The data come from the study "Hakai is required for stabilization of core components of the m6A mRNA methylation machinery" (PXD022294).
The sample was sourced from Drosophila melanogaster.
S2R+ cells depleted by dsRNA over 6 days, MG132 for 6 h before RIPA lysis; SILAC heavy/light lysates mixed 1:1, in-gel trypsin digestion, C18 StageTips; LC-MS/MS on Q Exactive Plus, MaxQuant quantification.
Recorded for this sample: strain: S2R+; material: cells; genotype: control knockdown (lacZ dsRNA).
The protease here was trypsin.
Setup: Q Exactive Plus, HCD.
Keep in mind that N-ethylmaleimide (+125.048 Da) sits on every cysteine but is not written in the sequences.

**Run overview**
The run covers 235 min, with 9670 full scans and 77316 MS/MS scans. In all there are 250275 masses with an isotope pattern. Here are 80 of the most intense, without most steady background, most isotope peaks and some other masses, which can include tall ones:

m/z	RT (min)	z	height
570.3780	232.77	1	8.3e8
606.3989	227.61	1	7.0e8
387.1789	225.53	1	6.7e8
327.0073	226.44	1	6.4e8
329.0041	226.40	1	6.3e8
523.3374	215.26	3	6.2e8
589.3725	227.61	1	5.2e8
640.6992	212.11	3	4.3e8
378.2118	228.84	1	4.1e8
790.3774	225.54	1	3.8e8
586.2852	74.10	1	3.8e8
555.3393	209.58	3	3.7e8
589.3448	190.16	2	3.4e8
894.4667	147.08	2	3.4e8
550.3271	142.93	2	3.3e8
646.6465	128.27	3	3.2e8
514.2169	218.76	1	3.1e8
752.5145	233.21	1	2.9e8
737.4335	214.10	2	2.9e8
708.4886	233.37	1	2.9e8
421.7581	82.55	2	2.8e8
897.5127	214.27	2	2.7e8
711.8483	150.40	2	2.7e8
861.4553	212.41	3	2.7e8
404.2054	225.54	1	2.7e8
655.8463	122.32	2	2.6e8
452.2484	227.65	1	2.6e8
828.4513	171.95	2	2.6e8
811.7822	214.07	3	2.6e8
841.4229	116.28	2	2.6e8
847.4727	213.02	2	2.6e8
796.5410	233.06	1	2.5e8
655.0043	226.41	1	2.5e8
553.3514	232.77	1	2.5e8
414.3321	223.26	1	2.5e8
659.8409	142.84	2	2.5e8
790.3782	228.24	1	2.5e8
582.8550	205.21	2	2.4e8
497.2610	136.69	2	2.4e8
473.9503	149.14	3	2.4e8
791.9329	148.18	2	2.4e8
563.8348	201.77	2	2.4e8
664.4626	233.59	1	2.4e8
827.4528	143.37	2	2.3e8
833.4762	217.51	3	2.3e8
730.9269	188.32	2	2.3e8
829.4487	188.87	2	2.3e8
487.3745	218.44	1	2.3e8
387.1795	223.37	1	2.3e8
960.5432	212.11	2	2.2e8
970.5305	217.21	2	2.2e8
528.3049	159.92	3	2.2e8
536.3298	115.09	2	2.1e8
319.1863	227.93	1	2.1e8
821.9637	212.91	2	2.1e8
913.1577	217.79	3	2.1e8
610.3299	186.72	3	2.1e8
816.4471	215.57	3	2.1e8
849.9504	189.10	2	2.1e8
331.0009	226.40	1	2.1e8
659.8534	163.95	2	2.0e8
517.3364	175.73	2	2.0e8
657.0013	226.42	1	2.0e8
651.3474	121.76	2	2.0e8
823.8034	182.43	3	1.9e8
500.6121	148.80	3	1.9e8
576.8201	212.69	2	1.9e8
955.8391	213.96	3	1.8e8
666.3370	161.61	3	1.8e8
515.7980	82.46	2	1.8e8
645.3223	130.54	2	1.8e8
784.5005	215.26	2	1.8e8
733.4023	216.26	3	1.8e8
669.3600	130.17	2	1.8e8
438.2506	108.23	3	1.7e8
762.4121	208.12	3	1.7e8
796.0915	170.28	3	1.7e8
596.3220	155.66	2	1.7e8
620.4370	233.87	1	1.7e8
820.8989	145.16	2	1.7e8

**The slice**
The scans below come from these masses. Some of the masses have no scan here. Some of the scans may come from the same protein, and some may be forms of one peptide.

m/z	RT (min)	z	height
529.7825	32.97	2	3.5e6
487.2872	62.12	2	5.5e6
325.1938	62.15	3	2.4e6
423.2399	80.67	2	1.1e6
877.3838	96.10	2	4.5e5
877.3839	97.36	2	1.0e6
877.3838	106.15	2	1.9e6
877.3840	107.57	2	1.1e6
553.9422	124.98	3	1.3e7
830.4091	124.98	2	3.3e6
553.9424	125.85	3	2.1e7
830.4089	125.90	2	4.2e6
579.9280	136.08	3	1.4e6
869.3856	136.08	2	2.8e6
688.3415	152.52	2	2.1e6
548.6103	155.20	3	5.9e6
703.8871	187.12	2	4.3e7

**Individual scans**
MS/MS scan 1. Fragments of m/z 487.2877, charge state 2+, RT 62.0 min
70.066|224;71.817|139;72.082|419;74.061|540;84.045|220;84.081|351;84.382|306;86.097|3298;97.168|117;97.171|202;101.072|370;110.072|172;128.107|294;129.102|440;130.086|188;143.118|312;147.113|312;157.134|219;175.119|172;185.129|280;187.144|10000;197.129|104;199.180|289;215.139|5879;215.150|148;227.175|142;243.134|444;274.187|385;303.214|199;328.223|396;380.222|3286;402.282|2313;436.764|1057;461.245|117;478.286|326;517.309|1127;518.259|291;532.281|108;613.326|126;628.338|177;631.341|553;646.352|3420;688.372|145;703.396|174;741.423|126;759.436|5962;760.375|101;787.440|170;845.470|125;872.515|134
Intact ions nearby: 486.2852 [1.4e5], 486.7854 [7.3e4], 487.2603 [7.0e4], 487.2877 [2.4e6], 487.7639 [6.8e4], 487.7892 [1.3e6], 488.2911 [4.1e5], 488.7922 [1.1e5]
ID: TLIEDVRK
P(correct): 99%
Source protein: Protein mini spindles (msps, Q9VEZ3)
Interpreted peaks:
* 72.082 = imm V
* 74.061 = a1
* 84.045 = imm E-H2O
* 84.081 = imm K-NH3
* 86.097 = imm L/I
* 129.102 = y1-H2O
* 130.086 = y1-NH3
* 147.113 = y1
* 187.144 = a2
* 197.129 = b2-H2O
* 199.180 = internal-LI-CO
* 215.139 = b2
* 227.175 = internal-LI
* 243.134 = internal-IE
* 303.214 = y2
* 328.223 = b3
* 380.222 = y6++
* 402.282 = y3
* 436.764 = y7++
* 478.286 = p-H2O++
* 517.309 = y4
* 628.338 = y5-H2O
* 646.352 = y5
* 741.423 = y6-H2O
* 759.436 = y6
* 872.515 = y7

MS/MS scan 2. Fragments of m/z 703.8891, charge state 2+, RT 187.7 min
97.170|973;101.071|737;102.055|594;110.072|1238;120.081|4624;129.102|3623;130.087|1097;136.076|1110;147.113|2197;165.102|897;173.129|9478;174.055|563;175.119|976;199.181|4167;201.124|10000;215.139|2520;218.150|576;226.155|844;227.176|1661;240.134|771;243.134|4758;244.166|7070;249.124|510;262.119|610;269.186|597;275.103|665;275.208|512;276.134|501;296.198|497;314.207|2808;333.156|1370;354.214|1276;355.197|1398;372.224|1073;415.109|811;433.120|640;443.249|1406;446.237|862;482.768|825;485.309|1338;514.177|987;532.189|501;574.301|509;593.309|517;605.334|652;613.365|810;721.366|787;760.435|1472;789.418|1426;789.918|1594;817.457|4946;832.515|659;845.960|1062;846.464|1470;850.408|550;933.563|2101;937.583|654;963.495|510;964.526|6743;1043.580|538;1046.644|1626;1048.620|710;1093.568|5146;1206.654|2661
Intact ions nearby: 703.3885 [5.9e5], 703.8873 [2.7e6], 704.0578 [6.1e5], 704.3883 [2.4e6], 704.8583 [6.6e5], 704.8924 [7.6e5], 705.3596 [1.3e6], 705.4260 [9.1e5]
ID: SIIEFGFQLQPK
P(correct): 99%
Source protein: Protein mini spindles (msps, Q9VEZ3)
Interpreted peaks:
* 101.071 = imm Q
* 102.055 = imm E
* 120.081 = imm F
* 129.102 = y1-H2O
* 130.087 = y1-NH3
* 147.113 = y1
* 173.129 = a2
* 199.181 = internal-II-CO
* 201.124 = b2
* 215.139 = internal-IE-CO
* 226.155 = y2-H2O
* 227.176 = internal-II
* 243.134 = internal-IE
* 244.166 = y2
* 276.134 = internal-FQ
* 296.198 = b3-H2O
* 314.207 = b3
* 333.156 = internal-GFQ
* 354.214 = y3-H2O
* 355.197 = y3-NH3
* 372.224 = y3
* 443.249 = b4
* 446.237 = internal-GFQL
* 482.768 = y8++
* 485.309 = y4
* 613.365 = y5
* 760.435 = y6
* 817.457 = y7
* 964.526 = y8
* 1093.568 = y9
* 1206.654 = y10

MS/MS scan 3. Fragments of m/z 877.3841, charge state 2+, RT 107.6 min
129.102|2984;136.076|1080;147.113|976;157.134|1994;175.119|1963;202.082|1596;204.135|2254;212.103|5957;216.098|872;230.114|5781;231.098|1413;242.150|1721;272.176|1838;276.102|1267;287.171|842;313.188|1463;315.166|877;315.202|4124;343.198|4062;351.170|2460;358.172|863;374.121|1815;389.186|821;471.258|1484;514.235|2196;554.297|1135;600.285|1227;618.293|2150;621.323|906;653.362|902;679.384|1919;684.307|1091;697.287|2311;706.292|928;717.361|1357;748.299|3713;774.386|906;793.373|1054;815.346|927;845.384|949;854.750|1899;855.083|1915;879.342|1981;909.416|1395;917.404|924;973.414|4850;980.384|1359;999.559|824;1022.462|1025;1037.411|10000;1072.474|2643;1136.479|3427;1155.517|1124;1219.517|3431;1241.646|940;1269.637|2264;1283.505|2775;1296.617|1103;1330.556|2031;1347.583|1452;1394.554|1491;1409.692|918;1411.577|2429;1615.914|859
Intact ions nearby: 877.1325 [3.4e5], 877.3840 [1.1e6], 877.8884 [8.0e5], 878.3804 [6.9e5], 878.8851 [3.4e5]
ID: ASAIQM[+15.9949]VGTMSMYM[+31.9898]GK
P(correct): 50%
Alternative assignments: ASAIQM[+15.9949]VGTMSM[+31.9898]YMGK, probability 40%
Source protein: Protein mini spindles (msps, Q9VEZ3)
Interpreted peaks (top candidate):
* 129.102 = y1-H2O
* 136.076 = imm Y
* 147.113 = y1
* 204.135 = y2
* 212.103 = b3-H2O
* 230.114 = b3
* 242.150 = internal-IQ
* 276.102 = internal-QM[+15.9949]
* 313.188 = internal-AIQ
* 315.202 = a4
* 343.198 = b4
* 389.186 = internal-IQM[+15.9949]
* 471.258 = b5
* 554.297 = b6-CH4SO
* 600.285 = b6-H2O
* 618.293 = b6
* 653.362 = b7-CH4SO
* 697.287 = y12-H2O++
* 706.292 = y12++
* 717.361 = b7
* 748.299 = y6
* 774.386 = b8
* 845.384 = p-CH4SO++
* 879.342 = y7
* 980.384 = y8
* 1037.411 = y9
* 1136.479 = y10
* 1219.517 = y11-CH4SO
* 1283.505 = y11
* 1347.583 = y12-CH4SO
* 1394.554 = y12-NH3
* 1411.577 = y12

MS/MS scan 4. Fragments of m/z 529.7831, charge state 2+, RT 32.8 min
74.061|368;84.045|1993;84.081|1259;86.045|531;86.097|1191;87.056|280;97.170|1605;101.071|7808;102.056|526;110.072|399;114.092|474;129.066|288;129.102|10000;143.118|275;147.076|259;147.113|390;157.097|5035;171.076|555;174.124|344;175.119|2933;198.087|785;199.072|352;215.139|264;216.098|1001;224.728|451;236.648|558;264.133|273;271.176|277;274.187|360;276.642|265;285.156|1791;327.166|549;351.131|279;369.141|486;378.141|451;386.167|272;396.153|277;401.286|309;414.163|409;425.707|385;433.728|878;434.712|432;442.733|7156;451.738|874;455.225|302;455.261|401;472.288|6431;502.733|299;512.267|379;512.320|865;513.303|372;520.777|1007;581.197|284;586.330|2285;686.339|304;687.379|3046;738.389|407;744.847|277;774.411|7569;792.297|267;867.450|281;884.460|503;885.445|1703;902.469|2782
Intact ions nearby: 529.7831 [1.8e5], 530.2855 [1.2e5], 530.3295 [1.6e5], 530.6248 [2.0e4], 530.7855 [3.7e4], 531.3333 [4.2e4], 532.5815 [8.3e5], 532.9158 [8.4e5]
ID: GVQSTNPTVR
P(correct): 99%
Source protein: Protein mini spindles (msps, Q9VEZ3)
Interpreted peaks:
* 74.061 = imm T
* 84.045 = imm Q-NH3
* 87.056 = imm N
* 101.071 = imm Q
* 129.102 = a2
* 157.097 = b2
* 175.119 = y1
* 198.087 = internal-QS-H2O
* 216.098 = internal-QS
* 274.187 = y2
* 285.156 = b3
* 442.733 = y8-H2O++
* 451.738 = y8++
* 455.225 = b5-H2O
* 455.261 = y4-NH3
* 472.288 = y4
* 520.777 = p-H2O++
* 586.330 = y5
* 687.379 = y6
* 774.411 = y7
* 885.445 = y8-NH3
* 902.469 = y8

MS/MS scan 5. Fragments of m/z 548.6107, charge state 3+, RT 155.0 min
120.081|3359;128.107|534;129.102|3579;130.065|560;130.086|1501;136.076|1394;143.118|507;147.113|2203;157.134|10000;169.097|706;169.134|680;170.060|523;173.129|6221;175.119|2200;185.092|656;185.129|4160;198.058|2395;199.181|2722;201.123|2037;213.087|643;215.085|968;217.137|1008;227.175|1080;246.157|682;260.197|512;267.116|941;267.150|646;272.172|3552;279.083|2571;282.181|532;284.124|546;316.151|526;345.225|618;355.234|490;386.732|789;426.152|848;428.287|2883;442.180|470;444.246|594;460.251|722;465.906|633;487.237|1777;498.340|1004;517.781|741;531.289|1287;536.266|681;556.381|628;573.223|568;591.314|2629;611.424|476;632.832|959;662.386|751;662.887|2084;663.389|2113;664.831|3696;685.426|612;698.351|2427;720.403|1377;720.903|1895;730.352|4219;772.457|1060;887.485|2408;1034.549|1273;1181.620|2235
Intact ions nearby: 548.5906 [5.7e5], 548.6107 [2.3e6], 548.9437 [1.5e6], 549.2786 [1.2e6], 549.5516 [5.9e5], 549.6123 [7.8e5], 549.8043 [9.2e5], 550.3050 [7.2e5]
ID: ALMM[+15.9949]FFDSEKPALK
P(correct): 95%
Source protein: Protein mini spindles (msps, Q9VEZ3)
Interpreted peaks:
* 120.081 = imm F
* 129.102 = y1-H2O
* 130.086 = y1-NH3
* 147.113 = y1
* 157.134 = a2
* 169.097 = internal-PA
* 185.129 = b2
* 260.197 = y2
* 279.083 = internal-MM[+15.9949]
* 282.181 = internal-PAL
* 386.732 = y7++
* 426.152 = internal-MM[+15.9949]F
* 428.287 = y4
* 442.180 = internal-M[+15.9949]FF
* 444.246 = y8++
* 487.237 = y12+++
* 517.781 = y9++
* 556.381 = y5
* 573.223 = internal-MM[+15.9949]FF
* 591.314 = y10++
* 632.832 = y11-CH4SO++
* 664.831 = y11++
* 685.426 = y6
* 698.351 = y12-CH4SO++
* 730.352 = y12++
* 772.457 = y7
* 887.485 = y8
* 1034.549 = y9
* 1181.620 = y10

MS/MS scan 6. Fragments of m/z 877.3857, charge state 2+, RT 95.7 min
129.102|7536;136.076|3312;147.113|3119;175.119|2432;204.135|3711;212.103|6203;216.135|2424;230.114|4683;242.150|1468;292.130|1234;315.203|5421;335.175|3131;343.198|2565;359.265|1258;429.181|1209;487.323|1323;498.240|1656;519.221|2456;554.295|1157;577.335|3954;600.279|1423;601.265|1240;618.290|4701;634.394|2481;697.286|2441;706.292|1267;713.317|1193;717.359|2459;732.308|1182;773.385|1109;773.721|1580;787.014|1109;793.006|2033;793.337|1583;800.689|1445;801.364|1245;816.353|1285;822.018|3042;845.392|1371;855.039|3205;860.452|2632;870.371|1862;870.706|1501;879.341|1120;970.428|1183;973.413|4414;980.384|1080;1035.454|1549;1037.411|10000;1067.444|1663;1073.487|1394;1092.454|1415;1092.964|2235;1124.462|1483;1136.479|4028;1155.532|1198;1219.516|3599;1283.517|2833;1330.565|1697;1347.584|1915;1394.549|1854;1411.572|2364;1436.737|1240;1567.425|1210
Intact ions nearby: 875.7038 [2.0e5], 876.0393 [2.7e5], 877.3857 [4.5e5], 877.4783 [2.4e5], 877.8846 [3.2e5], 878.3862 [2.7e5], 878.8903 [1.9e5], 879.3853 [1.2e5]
ID: ASAIQM[+15.9949]VGTM[+31.9898]SMYMGK
P(correct): 50%
Alternative assignments: ASAIQM[+15.9949]VGTMSM[+31.9898]YMGK, probability 40%
Source protein: Protein mini spindles (msps, Q9VEZ3)
Interpreted peaks (top candidate):
* 129.102 = y1-H2O
* 136.076 = imm Y
* 147.113 = y1
* 204.135 = y2
* 212.103 = b3-H2O
* 230.114 = b3
* 242.150 = internal-IQ
* 315.203 = a4
* 335.175 = y3
* 343.198 = b4
* 498.240 = y4
* 554.295 = b6-CH4SO
* 600.279 = b6-H2O
* 601.265 = b6-NH3
* 618.290 = b6
* 697.286 = y12-H2O++
* 706.292 = y12++
* 717.359 = b7
* 845.392 = p-CH4SO++
* 879.341 = y7
* 980.384 = y8
* 1037.411 = y9
* 1136.479 = y10
* 1219.516 = y11-CH4SO
* 1283.517 = y11
* 1394.549 = y12-NH3
* 1411.572 = y12

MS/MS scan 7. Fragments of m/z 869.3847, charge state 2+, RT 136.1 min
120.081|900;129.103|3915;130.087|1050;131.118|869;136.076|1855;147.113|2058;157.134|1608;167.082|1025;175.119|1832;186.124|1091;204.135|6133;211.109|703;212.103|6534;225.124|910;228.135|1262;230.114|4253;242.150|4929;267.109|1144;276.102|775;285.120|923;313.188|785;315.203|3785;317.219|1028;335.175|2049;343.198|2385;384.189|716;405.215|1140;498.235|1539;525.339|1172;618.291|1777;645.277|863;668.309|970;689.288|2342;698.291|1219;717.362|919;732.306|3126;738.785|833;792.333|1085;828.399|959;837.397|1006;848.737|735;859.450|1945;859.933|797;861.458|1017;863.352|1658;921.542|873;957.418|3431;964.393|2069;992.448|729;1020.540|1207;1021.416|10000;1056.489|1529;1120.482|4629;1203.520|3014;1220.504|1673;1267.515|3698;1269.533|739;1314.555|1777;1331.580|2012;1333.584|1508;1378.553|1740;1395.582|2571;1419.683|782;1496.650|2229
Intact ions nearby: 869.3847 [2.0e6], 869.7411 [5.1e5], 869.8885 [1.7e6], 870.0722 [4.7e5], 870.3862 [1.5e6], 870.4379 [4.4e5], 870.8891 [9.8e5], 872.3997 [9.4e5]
ID: ASAIQM[+15.9949]VGTMSM[+15.9949]YMGK
P(correct): 99%
Source protein: Protein mini spindles (msps, Q9VEZ3)
Interpreted peaks:
* 129.103 = y1-H2O
* 130.087 = y1-NH3
* 136.076 = imm Y
* 147.113 = y1
* 186.124 = y2-H2O
* 204.135 = y2
* 212.103 = b3-H2O
* 230.114 = b3
* 242.150 = internal-IQ
* 276.102 = internal-QM[+15.9949]
* 313.188 = internal-AIQ
* 315.203 = a4
* 335.175 = y3
* 343.198 = b4
* 498.235 = y4
* 618.291 = b6
* 645.277 = y5
* 668.309 = y6-CH4SO
* 689.288 = y12-H2O++
* 698.291 = y12++
* 717.362 = b7
* 732.306 = y6
* 863.352 = y7
* 957.418 = y9-CH4SO
* 964.393 = y8
* 1021.416 = y9
* 1056.489 = y10-CH4SO
* 1120.482 = y10
* 1203.520 = y11-CH4SO
* 1267.515 = y11
* 1331.580 = y12-CH4SO
* 1378.553 = y12-NH3
* 1395.582 = y12

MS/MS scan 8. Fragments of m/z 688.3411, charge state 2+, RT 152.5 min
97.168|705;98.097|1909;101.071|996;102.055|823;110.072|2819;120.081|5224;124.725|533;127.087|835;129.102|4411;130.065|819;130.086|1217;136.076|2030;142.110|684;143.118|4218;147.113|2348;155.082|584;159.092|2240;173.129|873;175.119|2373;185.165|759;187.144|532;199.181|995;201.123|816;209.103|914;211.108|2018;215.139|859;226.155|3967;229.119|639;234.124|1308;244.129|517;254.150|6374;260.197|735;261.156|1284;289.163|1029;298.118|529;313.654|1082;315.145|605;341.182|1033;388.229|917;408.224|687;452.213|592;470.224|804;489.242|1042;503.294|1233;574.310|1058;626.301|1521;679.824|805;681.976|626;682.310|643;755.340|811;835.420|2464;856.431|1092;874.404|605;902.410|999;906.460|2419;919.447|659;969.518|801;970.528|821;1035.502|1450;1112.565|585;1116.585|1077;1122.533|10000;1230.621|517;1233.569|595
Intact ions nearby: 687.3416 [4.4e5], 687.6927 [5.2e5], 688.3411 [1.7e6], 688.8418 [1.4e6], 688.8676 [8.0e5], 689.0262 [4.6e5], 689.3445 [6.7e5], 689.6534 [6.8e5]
ID: [+26.0157]-VQSEAFNWVNR
P(correct): 85%
Alternative assignments: something else, probability 15%
Source protein: Protein mini spindles (msps, Q9VEZ3)
Interpreted peaks:
* 98.097 = a1
* 101.071 = imm Q
* 102.055 = imm E
* 120.081 = imm F
* 159.092 = imm W
* 175.119 = y1
* 226.155 = a2
* 254.150 = b2
* 289.163 = y2
* 341.182 = b3
* 388.229 = y3
* 452.213 = b4-H2O
* 470.224 = b4
* 574.310 = y4
* 679.824 = p-NH3++
* 835.420 = y6
* 906.460 = y7
* 1035.502 = y8
* 1122.533 = y9
* 1233.569 = y10-NH3

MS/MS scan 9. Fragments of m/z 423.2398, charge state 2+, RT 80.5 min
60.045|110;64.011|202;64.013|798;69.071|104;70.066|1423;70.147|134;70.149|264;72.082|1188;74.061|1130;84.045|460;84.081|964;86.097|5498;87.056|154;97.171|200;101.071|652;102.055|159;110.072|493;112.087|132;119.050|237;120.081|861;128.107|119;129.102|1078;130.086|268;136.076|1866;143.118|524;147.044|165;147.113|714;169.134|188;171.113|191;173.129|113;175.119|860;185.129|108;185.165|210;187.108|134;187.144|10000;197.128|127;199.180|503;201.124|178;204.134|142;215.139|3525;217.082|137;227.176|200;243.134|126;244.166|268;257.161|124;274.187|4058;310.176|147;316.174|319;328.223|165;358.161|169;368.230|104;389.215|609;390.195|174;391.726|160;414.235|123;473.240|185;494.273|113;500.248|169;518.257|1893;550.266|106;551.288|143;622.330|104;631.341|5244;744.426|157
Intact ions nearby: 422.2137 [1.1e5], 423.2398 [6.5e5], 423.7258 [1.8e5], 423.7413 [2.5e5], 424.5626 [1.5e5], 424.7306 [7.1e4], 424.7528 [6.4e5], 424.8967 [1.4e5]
Compared with scan 1, the neutral mass is about 128.10 Da lighter. The peaks in common include scan 1's b2 and b3. Moved by the same mass: that scan's y2 to 175.119 (y1 here), y3 to 274.187 (y2 here), y4 to 389.215 (y3 here), y5 to 518.257 (y4 here), y6 to 631.341 (y5 here).
ID: TLIEDVR
P(correct): 99%
Source protein: Protein mini spindles (msps, Q9VEZ3)
Interpreted peaks:
* 72.082 = imm V
* 74.061 = a1
* 84.045 = imm E-H2O
* 86.097 = imm L/I
* 102.055 = imm E
* 112.087 = imm R-NH3
* 175.119 = y1
* 187.144 = a2
* 197.128 = b2-H2O
* 199.180 = internal-LI-CO
* 215.139 = b2
* 227.176 = internal-LI
* 243.134 = internal-IE
* 257.161 = y2-NH3
* 274.187 = y2
* 316.174 = y5++
* 328.223 = b3
* 358.161 = internal-IED
* 389.215 = y3
* 414.235 = p-H2O++
* 500.248 = y4-H2O
* 518.257 = y4
* 631.341 = y5
* 744.426 = y6

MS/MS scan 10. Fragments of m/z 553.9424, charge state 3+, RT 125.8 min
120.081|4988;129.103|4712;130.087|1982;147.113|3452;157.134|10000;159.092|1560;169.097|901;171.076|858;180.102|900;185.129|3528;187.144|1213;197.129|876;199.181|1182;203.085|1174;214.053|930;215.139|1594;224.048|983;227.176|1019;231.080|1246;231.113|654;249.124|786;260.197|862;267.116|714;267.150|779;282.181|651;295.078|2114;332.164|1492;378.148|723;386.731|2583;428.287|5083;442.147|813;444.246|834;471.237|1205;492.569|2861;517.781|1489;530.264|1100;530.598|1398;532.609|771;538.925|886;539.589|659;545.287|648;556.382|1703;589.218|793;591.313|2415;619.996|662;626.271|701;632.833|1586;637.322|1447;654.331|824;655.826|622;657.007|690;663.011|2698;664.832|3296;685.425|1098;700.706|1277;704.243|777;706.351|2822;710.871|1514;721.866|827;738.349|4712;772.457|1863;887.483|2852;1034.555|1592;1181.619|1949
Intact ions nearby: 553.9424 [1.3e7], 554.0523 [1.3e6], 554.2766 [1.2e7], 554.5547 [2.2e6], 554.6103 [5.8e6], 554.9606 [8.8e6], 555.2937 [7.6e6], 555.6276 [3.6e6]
Relative to scan 5, this peptide measures about 16.00 Da heavier. Recurring here: scan 5's y7++, y8, y8++, y9, y9++, y10, y10++ and y11++. Shifted by that mass, divided by the ion's charge: that scan's y12++ to 738.349, y12+++ to 492.569.
ID: ALM[+15.9949]M[+15.9949]FFDSEKPALK
P(correct): 99%
Source protein: Protein mini spindles (msps, Q9VEZ3)
Interpreted peaks:
* 120.081 = imm F
* 129.103 = y1-H2O
* 130.087 = y1-NH3
* 147.113 = y1
* 157.134 = a2
* 169.097 = internal-PA
* 185.129 = b2
* 260.197 = y2
* 282.181 = internal-PAL
* 295.078 = internal-M[+15.9949]M[+15.9949]
* 332.164 = b3
* 386.731 = y7++
* 428.287 = y4
* 442.147 = internal-M[+15.9949]M[+15.9949]F
* 444.246 = y8++
* 492.569 = y12+++
* 517.781 = y9++
* 530.264 = y13+++
* 530.598 = y13+++ 13C
* 532.609 = p-CH4SO+++
* 556.382 = y5
* 589.218 = internal-M[+15.9949]M[+15.9949]FF
* 591.313 = y10++
* 626.271 = b5
* 632.833 = y11-CH4SO++
* 655.826 = y11-H2O++
* 664.832 = y11++
* 685.425 = y6
* 706.351 = y12-CH4SO++
* 738.349 = y12++
* 772.457 = y7
* 887.483 = y8
* 1034.555 = y9
* 1181.619 = y10

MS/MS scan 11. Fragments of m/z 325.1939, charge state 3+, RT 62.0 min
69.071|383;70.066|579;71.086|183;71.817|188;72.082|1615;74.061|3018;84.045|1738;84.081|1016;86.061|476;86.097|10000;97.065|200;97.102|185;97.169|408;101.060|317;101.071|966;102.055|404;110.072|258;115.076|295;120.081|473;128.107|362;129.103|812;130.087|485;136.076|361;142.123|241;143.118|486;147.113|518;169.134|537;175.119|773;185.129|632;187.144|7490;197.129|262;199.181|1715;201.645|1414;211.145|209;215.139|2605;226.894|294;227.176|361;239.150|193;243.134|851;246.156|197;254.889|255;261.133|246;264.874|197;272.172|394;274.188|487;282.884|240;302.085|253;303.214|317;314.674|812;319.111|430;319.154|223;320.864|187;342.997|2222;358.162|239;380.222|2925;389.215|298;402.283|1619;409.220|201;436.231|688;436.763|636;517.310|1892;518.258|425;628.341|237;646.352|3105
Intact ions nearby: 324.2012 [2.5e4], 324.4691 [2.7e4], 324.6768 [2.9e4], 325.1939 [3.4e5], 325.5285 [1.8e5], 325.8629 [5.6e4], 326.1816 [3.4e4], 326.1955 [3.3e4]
The same neutral mass as scan 1, at another charge and at about the same time. Recurring here: that scan's b2, y1, y2, y3, y4, y5, y6++ and y7++.
ID: TLIEDVRK
P(correct): 99%
Source protein: Protein mini spindles (msps, Q9VEZ3)
Interpreted peaks:
* 72.082 = imm V
* 74.061 = y1++
* 84.045 = imm E-H2O
* 84.081 = imm K-NH3
* 86.097 = imm L/I
* 102.055 = imm E
* 129.103 = y1-H2O
* 130.087 = y1-NH3
* 147.113 = y1
* 187.144 = a2
* 197.129 = b2-H2O
* 199.181 = internal-LI-CO
* 201.645 = y3++
* 215.139 = b2
* 227.176 = internal-LI
* 243.134 = internal-IE
* 303.214 = y2
* 314.674 = y5-H2O++
* 358.162 = internal-IED
* 380.222 = y6++
* 402.283 = y3
* 436.763 = y7++
* 517.310 = y4
* 628.341 = y5-H2O
* 646.352 = y5

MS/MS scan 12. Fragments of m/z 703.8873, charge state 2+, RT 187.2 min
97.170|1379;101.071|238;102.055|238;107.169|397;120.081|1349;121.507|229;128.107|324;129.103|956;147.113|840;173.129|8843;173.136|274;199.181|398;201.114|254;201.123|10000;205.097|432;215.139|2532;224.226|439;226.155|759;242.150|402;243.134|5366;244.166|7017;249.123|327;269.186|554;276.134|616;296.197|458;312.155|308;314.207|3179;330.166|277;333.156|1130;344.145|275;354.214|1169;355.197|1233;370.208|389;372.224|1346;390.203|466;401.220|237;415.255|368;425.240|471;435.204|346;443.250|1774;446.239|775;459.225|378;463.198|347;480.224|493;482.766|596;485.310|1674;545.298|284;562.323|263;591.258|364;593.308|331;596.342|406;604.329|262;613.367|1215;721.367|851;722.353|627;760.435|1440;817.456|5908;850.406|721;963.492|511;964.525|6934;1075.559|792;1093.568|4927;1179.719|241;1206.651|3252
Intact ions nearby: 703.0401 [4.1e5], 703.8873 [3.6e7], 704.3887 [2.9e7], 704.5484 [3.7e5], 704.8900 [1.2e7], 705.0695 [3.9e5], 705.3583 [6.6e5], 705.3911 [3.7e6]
Same precursor as scan 2 and at about the same time. The peaks in common include that scan's y4, y5, y6, y7, y8, y8++, y9 and y10.
ID: SIIEFGFQLQPK
P(correct): 99%
Source protein: Protein mini spindles (msps, Q9VEZ3)
Interpreted peaks:
* 101.071 = imm Q
* 102.055 = imm E
* 120.081 = imm F
* 129.103 = y1-H2O
* 147.113 = y1
* 173.129 = a2
* 201.123 = b2
* 205.097 = internal-FG
* 215.139 = internal-IE-CO
* 226.155 = y2-H2O
* 242.150 = internal-QL
* 243.134 = internal-IE
* 244.166 = y2
* 276.134 = internal-FQ
* 296.197 = b3-H2O
* 314.207 = b3
* 333.156 = internal-GFQ
* 354.214 = y3-H2O
* 355.197 = y3-NH3
* 370.208 = internal-QLQ
* 372.224 = y3
* 390.203 = internal-IEF
* 415.255 = a4
* 425.240 = b4-H2O
* 443.250 = b4
* 446.239 = internal-GFQL
* 480.224 = internal-FGFQ
* 482.766 = y8++
* 485.310 = y4
* 596.342 = y5-NH3
* 613.367 = y5
* 760.435 = y6
* 817.456 = y7
* 964.525 = y8
* 1075.559 = y9-H2O
* 1093.568 = y9
* 1206.651 = y10

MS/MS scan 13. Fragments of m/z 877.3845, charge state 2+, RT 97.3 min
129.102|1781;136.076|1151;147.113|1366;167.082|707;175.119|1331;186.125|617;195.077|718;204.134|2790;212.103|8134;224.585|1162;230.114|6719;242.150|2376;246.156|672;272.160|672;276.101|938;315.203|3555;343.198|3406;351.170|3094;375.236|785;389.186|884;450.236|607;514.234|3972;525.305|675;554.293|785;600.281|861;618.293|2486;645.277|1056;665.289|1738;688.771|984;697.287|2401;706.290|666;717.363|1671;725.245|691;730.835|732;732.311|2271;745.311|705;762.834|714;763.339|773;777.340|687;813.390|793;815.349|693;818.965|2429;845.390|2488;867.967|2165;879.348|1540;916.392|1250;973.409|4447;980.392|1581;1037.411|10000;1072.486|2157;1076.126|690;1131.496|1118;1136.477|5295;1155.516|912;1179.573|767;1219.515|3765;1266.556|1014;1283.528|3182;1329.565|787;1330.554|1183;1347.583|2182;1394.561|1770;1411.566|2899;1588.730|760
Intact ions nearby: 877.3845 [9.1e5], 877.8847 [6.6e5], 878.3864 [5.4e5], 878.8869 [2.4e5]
ID: ASAIQM[+15.9949]VGTMSM[+31.9898]YMGK
P(correct): 45%
Alternative assignments: ASAIQM[+15.9949]VGTM[+31.9898]SMYMGK, probability 25%; ASAIQM[+15.9949]VGTMSMYM[+31.9898]GK, probability 20%
Source protein: Protein mini spindles (msps, Q9VEZ3)
Interpreted peaks (top candidate):
* 129.102 = y1-H2O
* 136.076 = imm Y
* 147.113 = y1
* 186.125 = y2-H2O
* 204.134 = y2
* 212.103 = b3-H2O
* 230.114 = b3
* 242.150 = internal-IQ
* 272.160 = internal-SAI
* 276.101 = internal-QM[+15.9949]
* 315.203 = a4
* 343.198 = b4
* 389.186 = internal-IQM[+15.9949]
* 554.293 = b6-CH4SO
* 600.281 = b6-H2O
* 618.293 = b6
* 697.287 = y12-H2O++
* 706.290 = y12++
* 717.363 = b7
* 730.835 = y13-CH4SO++
* 762.834 = y13++
* 763.339 = y13++ 13C
* 845.390 = p-CH4SO++
* 879.348 = y7
* 980.392 = y8
* 1037.411 = y9
* 1136.477 = y10
* 1219.515 = y11-CH4SO
* 1283.528 = y11
* 1347.583 = y12-CH4SO
* 1394.561 = y12-NH3
* 1411.566 = y12

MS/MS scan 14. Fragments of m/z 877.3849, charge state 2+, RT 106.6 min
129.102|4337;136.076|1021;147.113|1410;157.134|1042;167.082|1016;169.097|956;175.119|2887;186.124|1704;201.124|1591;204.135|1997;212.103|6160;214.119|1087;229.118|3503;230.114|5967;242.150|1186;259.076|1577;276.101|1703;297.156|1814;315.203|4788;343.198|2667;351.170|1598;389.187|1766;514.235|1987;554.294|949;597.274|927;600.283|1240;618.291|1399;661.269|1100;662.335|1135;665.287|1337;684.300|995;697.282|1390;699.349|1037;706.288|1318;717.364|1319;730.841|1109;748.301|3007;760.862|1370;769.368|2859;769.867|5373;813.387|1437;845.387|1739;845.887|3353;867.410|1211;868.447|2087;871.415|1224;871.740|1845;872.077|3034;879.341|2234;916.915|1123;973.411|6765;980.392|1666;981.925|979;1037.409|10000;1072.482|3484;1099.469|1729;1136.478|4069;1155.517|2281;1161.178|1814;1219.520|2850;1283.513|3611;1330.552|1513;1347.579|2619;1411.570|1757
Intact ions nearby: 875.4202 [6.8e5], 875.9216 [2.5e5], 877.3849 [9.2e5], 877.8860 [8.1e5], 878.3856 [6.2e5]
Relative to scan 7, this peptide measures about 16.00 Da heavier. Shared peaks include that scan's b3, b4, b6, b7, y1 and y2. Moved by the same mass: scan 7's y5 to 661.269, y6 to 748.301, y7 to 879.341, y8 to 980.392, y9 to 1037.409.
ID: ASAIQM[+15.9949]VGTMSM[+31.9898]YMGK
P(correct): 50%
Alternative assignments: ASAIQM[+15.9949]VGTMSMYM[+31.9898]GK, probability 35%
Source protein: Protein mini spindles (msps, Q9VEZ3)
Interpreted peaks (top candidate):
* 129.102 = y1-H2O
* 136.076 = imm Y
* 147.113 = y1
* 186.124 = y2-H2O
* 204.135 = y2
* 212.103 = b3-H2O
* 230.114 = b3
* 315.203 = a4
* 343.198 = b4
* 389.187 = internal-IQM[+15.9949]
* 554.294 = b6-CH4SO
* 600.283 = b6-H2O
* 618.291 = b6
* 661.269 = y5
* 697.282 = y12-H2O++
* 699.349 = b7-H2O
* 706.288 = y12++
* 717.364 = b7
* 748.301 = y6
* 845.387 = p-CH4SO++
* 845.887 = p-CH4SO++ 13C
* 879.341 = y7
* 980.392 = y8
* 1037.409 = y9
* 1136.478 = y10
* 1219.520 = y11-CH4SO
* 1283.513 = y11
* 1347.579 = y12-CH4SO
* 1411.570 = y12

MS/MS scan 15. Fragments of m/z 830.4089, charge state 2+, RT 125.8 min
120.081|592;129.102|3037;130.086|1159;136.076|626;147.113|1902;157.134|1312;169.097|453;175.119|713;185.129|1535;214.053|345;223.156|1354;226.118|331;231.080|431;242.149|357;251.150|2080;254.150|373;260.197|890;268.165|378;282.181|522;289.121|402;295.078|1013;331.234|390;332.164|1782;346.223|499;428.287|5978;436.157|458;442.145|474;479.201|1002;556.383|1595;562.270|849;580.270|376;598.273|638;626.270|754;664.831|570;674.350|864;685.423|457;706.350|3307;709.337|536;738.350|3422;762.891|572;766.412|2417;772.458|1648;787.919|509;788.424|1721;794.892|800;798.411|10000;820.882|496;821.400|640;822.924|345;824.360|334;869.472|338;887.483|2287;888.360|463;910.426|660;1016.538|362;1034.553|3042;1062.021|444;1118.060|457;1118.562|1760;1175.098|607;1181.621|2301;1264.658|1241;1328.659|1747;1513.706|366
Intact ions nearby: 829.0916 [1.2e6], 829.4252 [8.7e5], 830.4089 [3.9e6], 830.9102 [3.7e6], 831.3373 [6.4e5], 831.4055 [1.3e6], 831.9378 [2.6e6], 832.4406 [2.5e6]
Same neutral mass as scan 10, at another charge and at about the same time. Recurring here: scan 10's y5, y6, y7, y8, y9, y10, y11++ and y12++.
ID: ALM[+15.9949]M[+15.9949]FFDSEKPALK
P(correct): 99%
Source protein: Protein mini spindles (msps, Q9VEZ3)
Interpreted peaks:
* 120.081 = imm F
* 129.102 = y1-H2O
* 130.086 = y1-NH3
* 147.113 = y1
* 157.134 = a2
* 169.097 = internal-PA
* 185.129 = b2
* 260.197 = y2
* 268.165 = b3-CH4SO
* 282.181 = internal-PAL
* 295.078 = internal-M[+15.9949]M[+15.9949]
* 331.234 = y3
* 332.164 = b3
* 428.287 = y4
* 442.145 = internal-M[+15.9949]M[+15.9949]F
* 479.201 = b4
* 556.383 = y5
* 562.270 = b5-CH4SO
* 598.273 = a5
* 626.270 = b5
* 664.831 = y11++
* 685.423 = y6
* 706.350 = y12-CH4SO++
* 709.337 = b6-CH4SO
* 738.350 = y12++
* 762.891 = y13-CH4SO++
* 772.458 = y7
* 794.892 = y13++
* 798.411 = p-CH4SO++
* 821.400 = p-H2O++
* 824.360 = b7-CH4SO
* 869.472 = y8-H2O
* 887.483 = y8
* 888.360 = b7
* 1016.538 = y9-H2O
* 1034.553 = y9
* 1181.621 = y10
* 1264.658 = y11-CH4SO
* 1328.659 = y11
* 1513.706 = b13

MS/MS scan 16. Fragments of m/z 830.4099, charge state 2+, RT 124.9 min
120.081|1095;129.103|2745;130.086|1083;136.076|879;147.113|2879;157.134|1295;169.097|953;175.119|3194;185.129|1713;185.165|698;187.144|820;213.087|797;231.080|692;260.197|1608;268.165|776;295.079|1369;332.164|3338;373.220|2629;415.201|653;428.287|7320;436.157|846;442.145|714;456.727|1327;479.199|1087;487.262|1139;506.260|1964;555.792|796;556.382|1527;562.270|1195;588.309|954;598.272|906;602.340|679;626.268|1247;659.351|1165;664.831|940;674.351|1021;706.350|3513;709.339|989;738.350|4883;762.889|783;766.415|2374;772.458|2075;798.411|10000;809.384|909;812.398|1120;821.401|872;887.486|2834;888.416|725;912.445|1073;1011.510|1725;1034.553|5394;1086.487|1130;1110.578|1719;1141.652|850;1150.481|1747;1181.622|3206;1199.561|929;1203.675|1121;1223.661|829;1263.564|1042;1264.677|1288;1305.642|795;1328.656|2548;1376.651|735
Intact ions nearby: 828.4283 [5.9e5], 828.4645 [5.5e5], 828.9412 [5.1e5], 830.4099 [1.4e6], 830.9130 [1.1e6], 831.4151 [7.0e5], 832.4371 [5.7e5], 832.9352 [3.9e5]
Same neutral mass as scan 10, at another charge. Shared peaks include that scan's y4, y5, y7, y8, y9, y10, y11++ and y12++.
ID: ALM[+15.9949]M[+15.9949]FFDSEKPALK
P(correct): 99%
Source protein: Protein mini spindles (msps, Q9VEZ3)
Interpreted peaks:
* 120.081 = imm F
* 129.103 = y1-H2O
* 130.086 = y1-NH3
* 147.113 = y1
* 157.134 = a2
* 169.097 = internal-PA
* 185.129 = b2
* 260.197 = y2
* 268.165 = b3-CH4SO
* 295.079 = internal-M[+15.9949]M[+15.9949]
* 332.164 = b3
* 415.201 = b4-CH4SO
* 428.287 = y4
* 442.145 = internal-M[+15.9949]M[+15.9949]F
* 479.199 = b4
* 556.382 = y5
* 562.270 = b5-CH4SO
* 598.272 = a5
* 626.268 = b5
* 664.831 = y11++
* 706.350 = y12-CH4SO++
* 709.339 = b6-CH4SO
* 738.350 = y12++
* 772.458 = y7
* 798.411 = p-CH4SO++
* 821.401 = p-H2O++
* 887.486 = y8
* 1034.553 = y9
* 1181.622 = y10
* 1328.656 = y11

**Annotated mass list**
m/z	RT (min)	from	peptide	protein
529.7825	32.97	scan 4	GVQSTNPTVR	msps
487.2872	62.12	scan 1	TLIEDVRK	msps
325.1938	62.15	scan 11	TLIEDVRK	msps
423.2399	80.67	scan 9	TLIEDVR	msps
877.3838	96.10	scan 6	ASAIQM[+15.9949]VGTM[+31.9898]SMYMGK (site uncertain)	msps
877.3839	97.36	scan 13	ASAIQM[+15.9949]VGTMSM[+31.9898]YMGK (site uncertain)	msps
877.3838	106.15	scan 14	ASAIQM[+15.9949]VGTMSM[+31.9898]YMGK (site uncertain)	msps
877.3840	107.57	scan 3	ASAIQM[+15.9949]VGTMSMYM[+31.9898]GK (site uncertain)	msps
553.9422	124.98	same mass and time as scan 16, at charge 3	ALM[+15.9949]M[+15.9949]FFDSEKPALK	msps
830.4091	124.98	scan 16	ALM[+15.9949]M[+15.9949]FFDSEKPALK	msps
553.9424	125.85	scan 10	ALM[+15.9949]M[+15.9949]FFDSEKPALK	msps
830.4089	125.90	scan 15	ALM[+15.9949]M[+15.9949]FFDSEKPALK	msps
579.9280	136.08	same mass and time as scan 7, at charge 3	ASAIQM[+15.9949]VGTMSM[+15.9949]YMGK	msps
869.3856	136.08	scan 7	ASAIQM[+15.9949]VGTMSM[+15.9949]YMGK	msps
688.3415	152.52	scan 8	[+26.0157]-VQSEAFNWVNR	msps
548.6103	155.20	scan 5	ALMM[+15.9949]FFDSEKPALK	msps
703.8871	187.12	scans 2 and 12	SIIEFGFQLQPK	msps

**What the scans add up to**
- Scans 1, 2, 3, 4, 5, 6, 7, 8, 9, 10, 11, 12, 13, 14, 15 and 16: 7 peptides of Protein mini spindles (msps, Q9VEZ3). These scans cover residues 726-796 of its 2042 residues.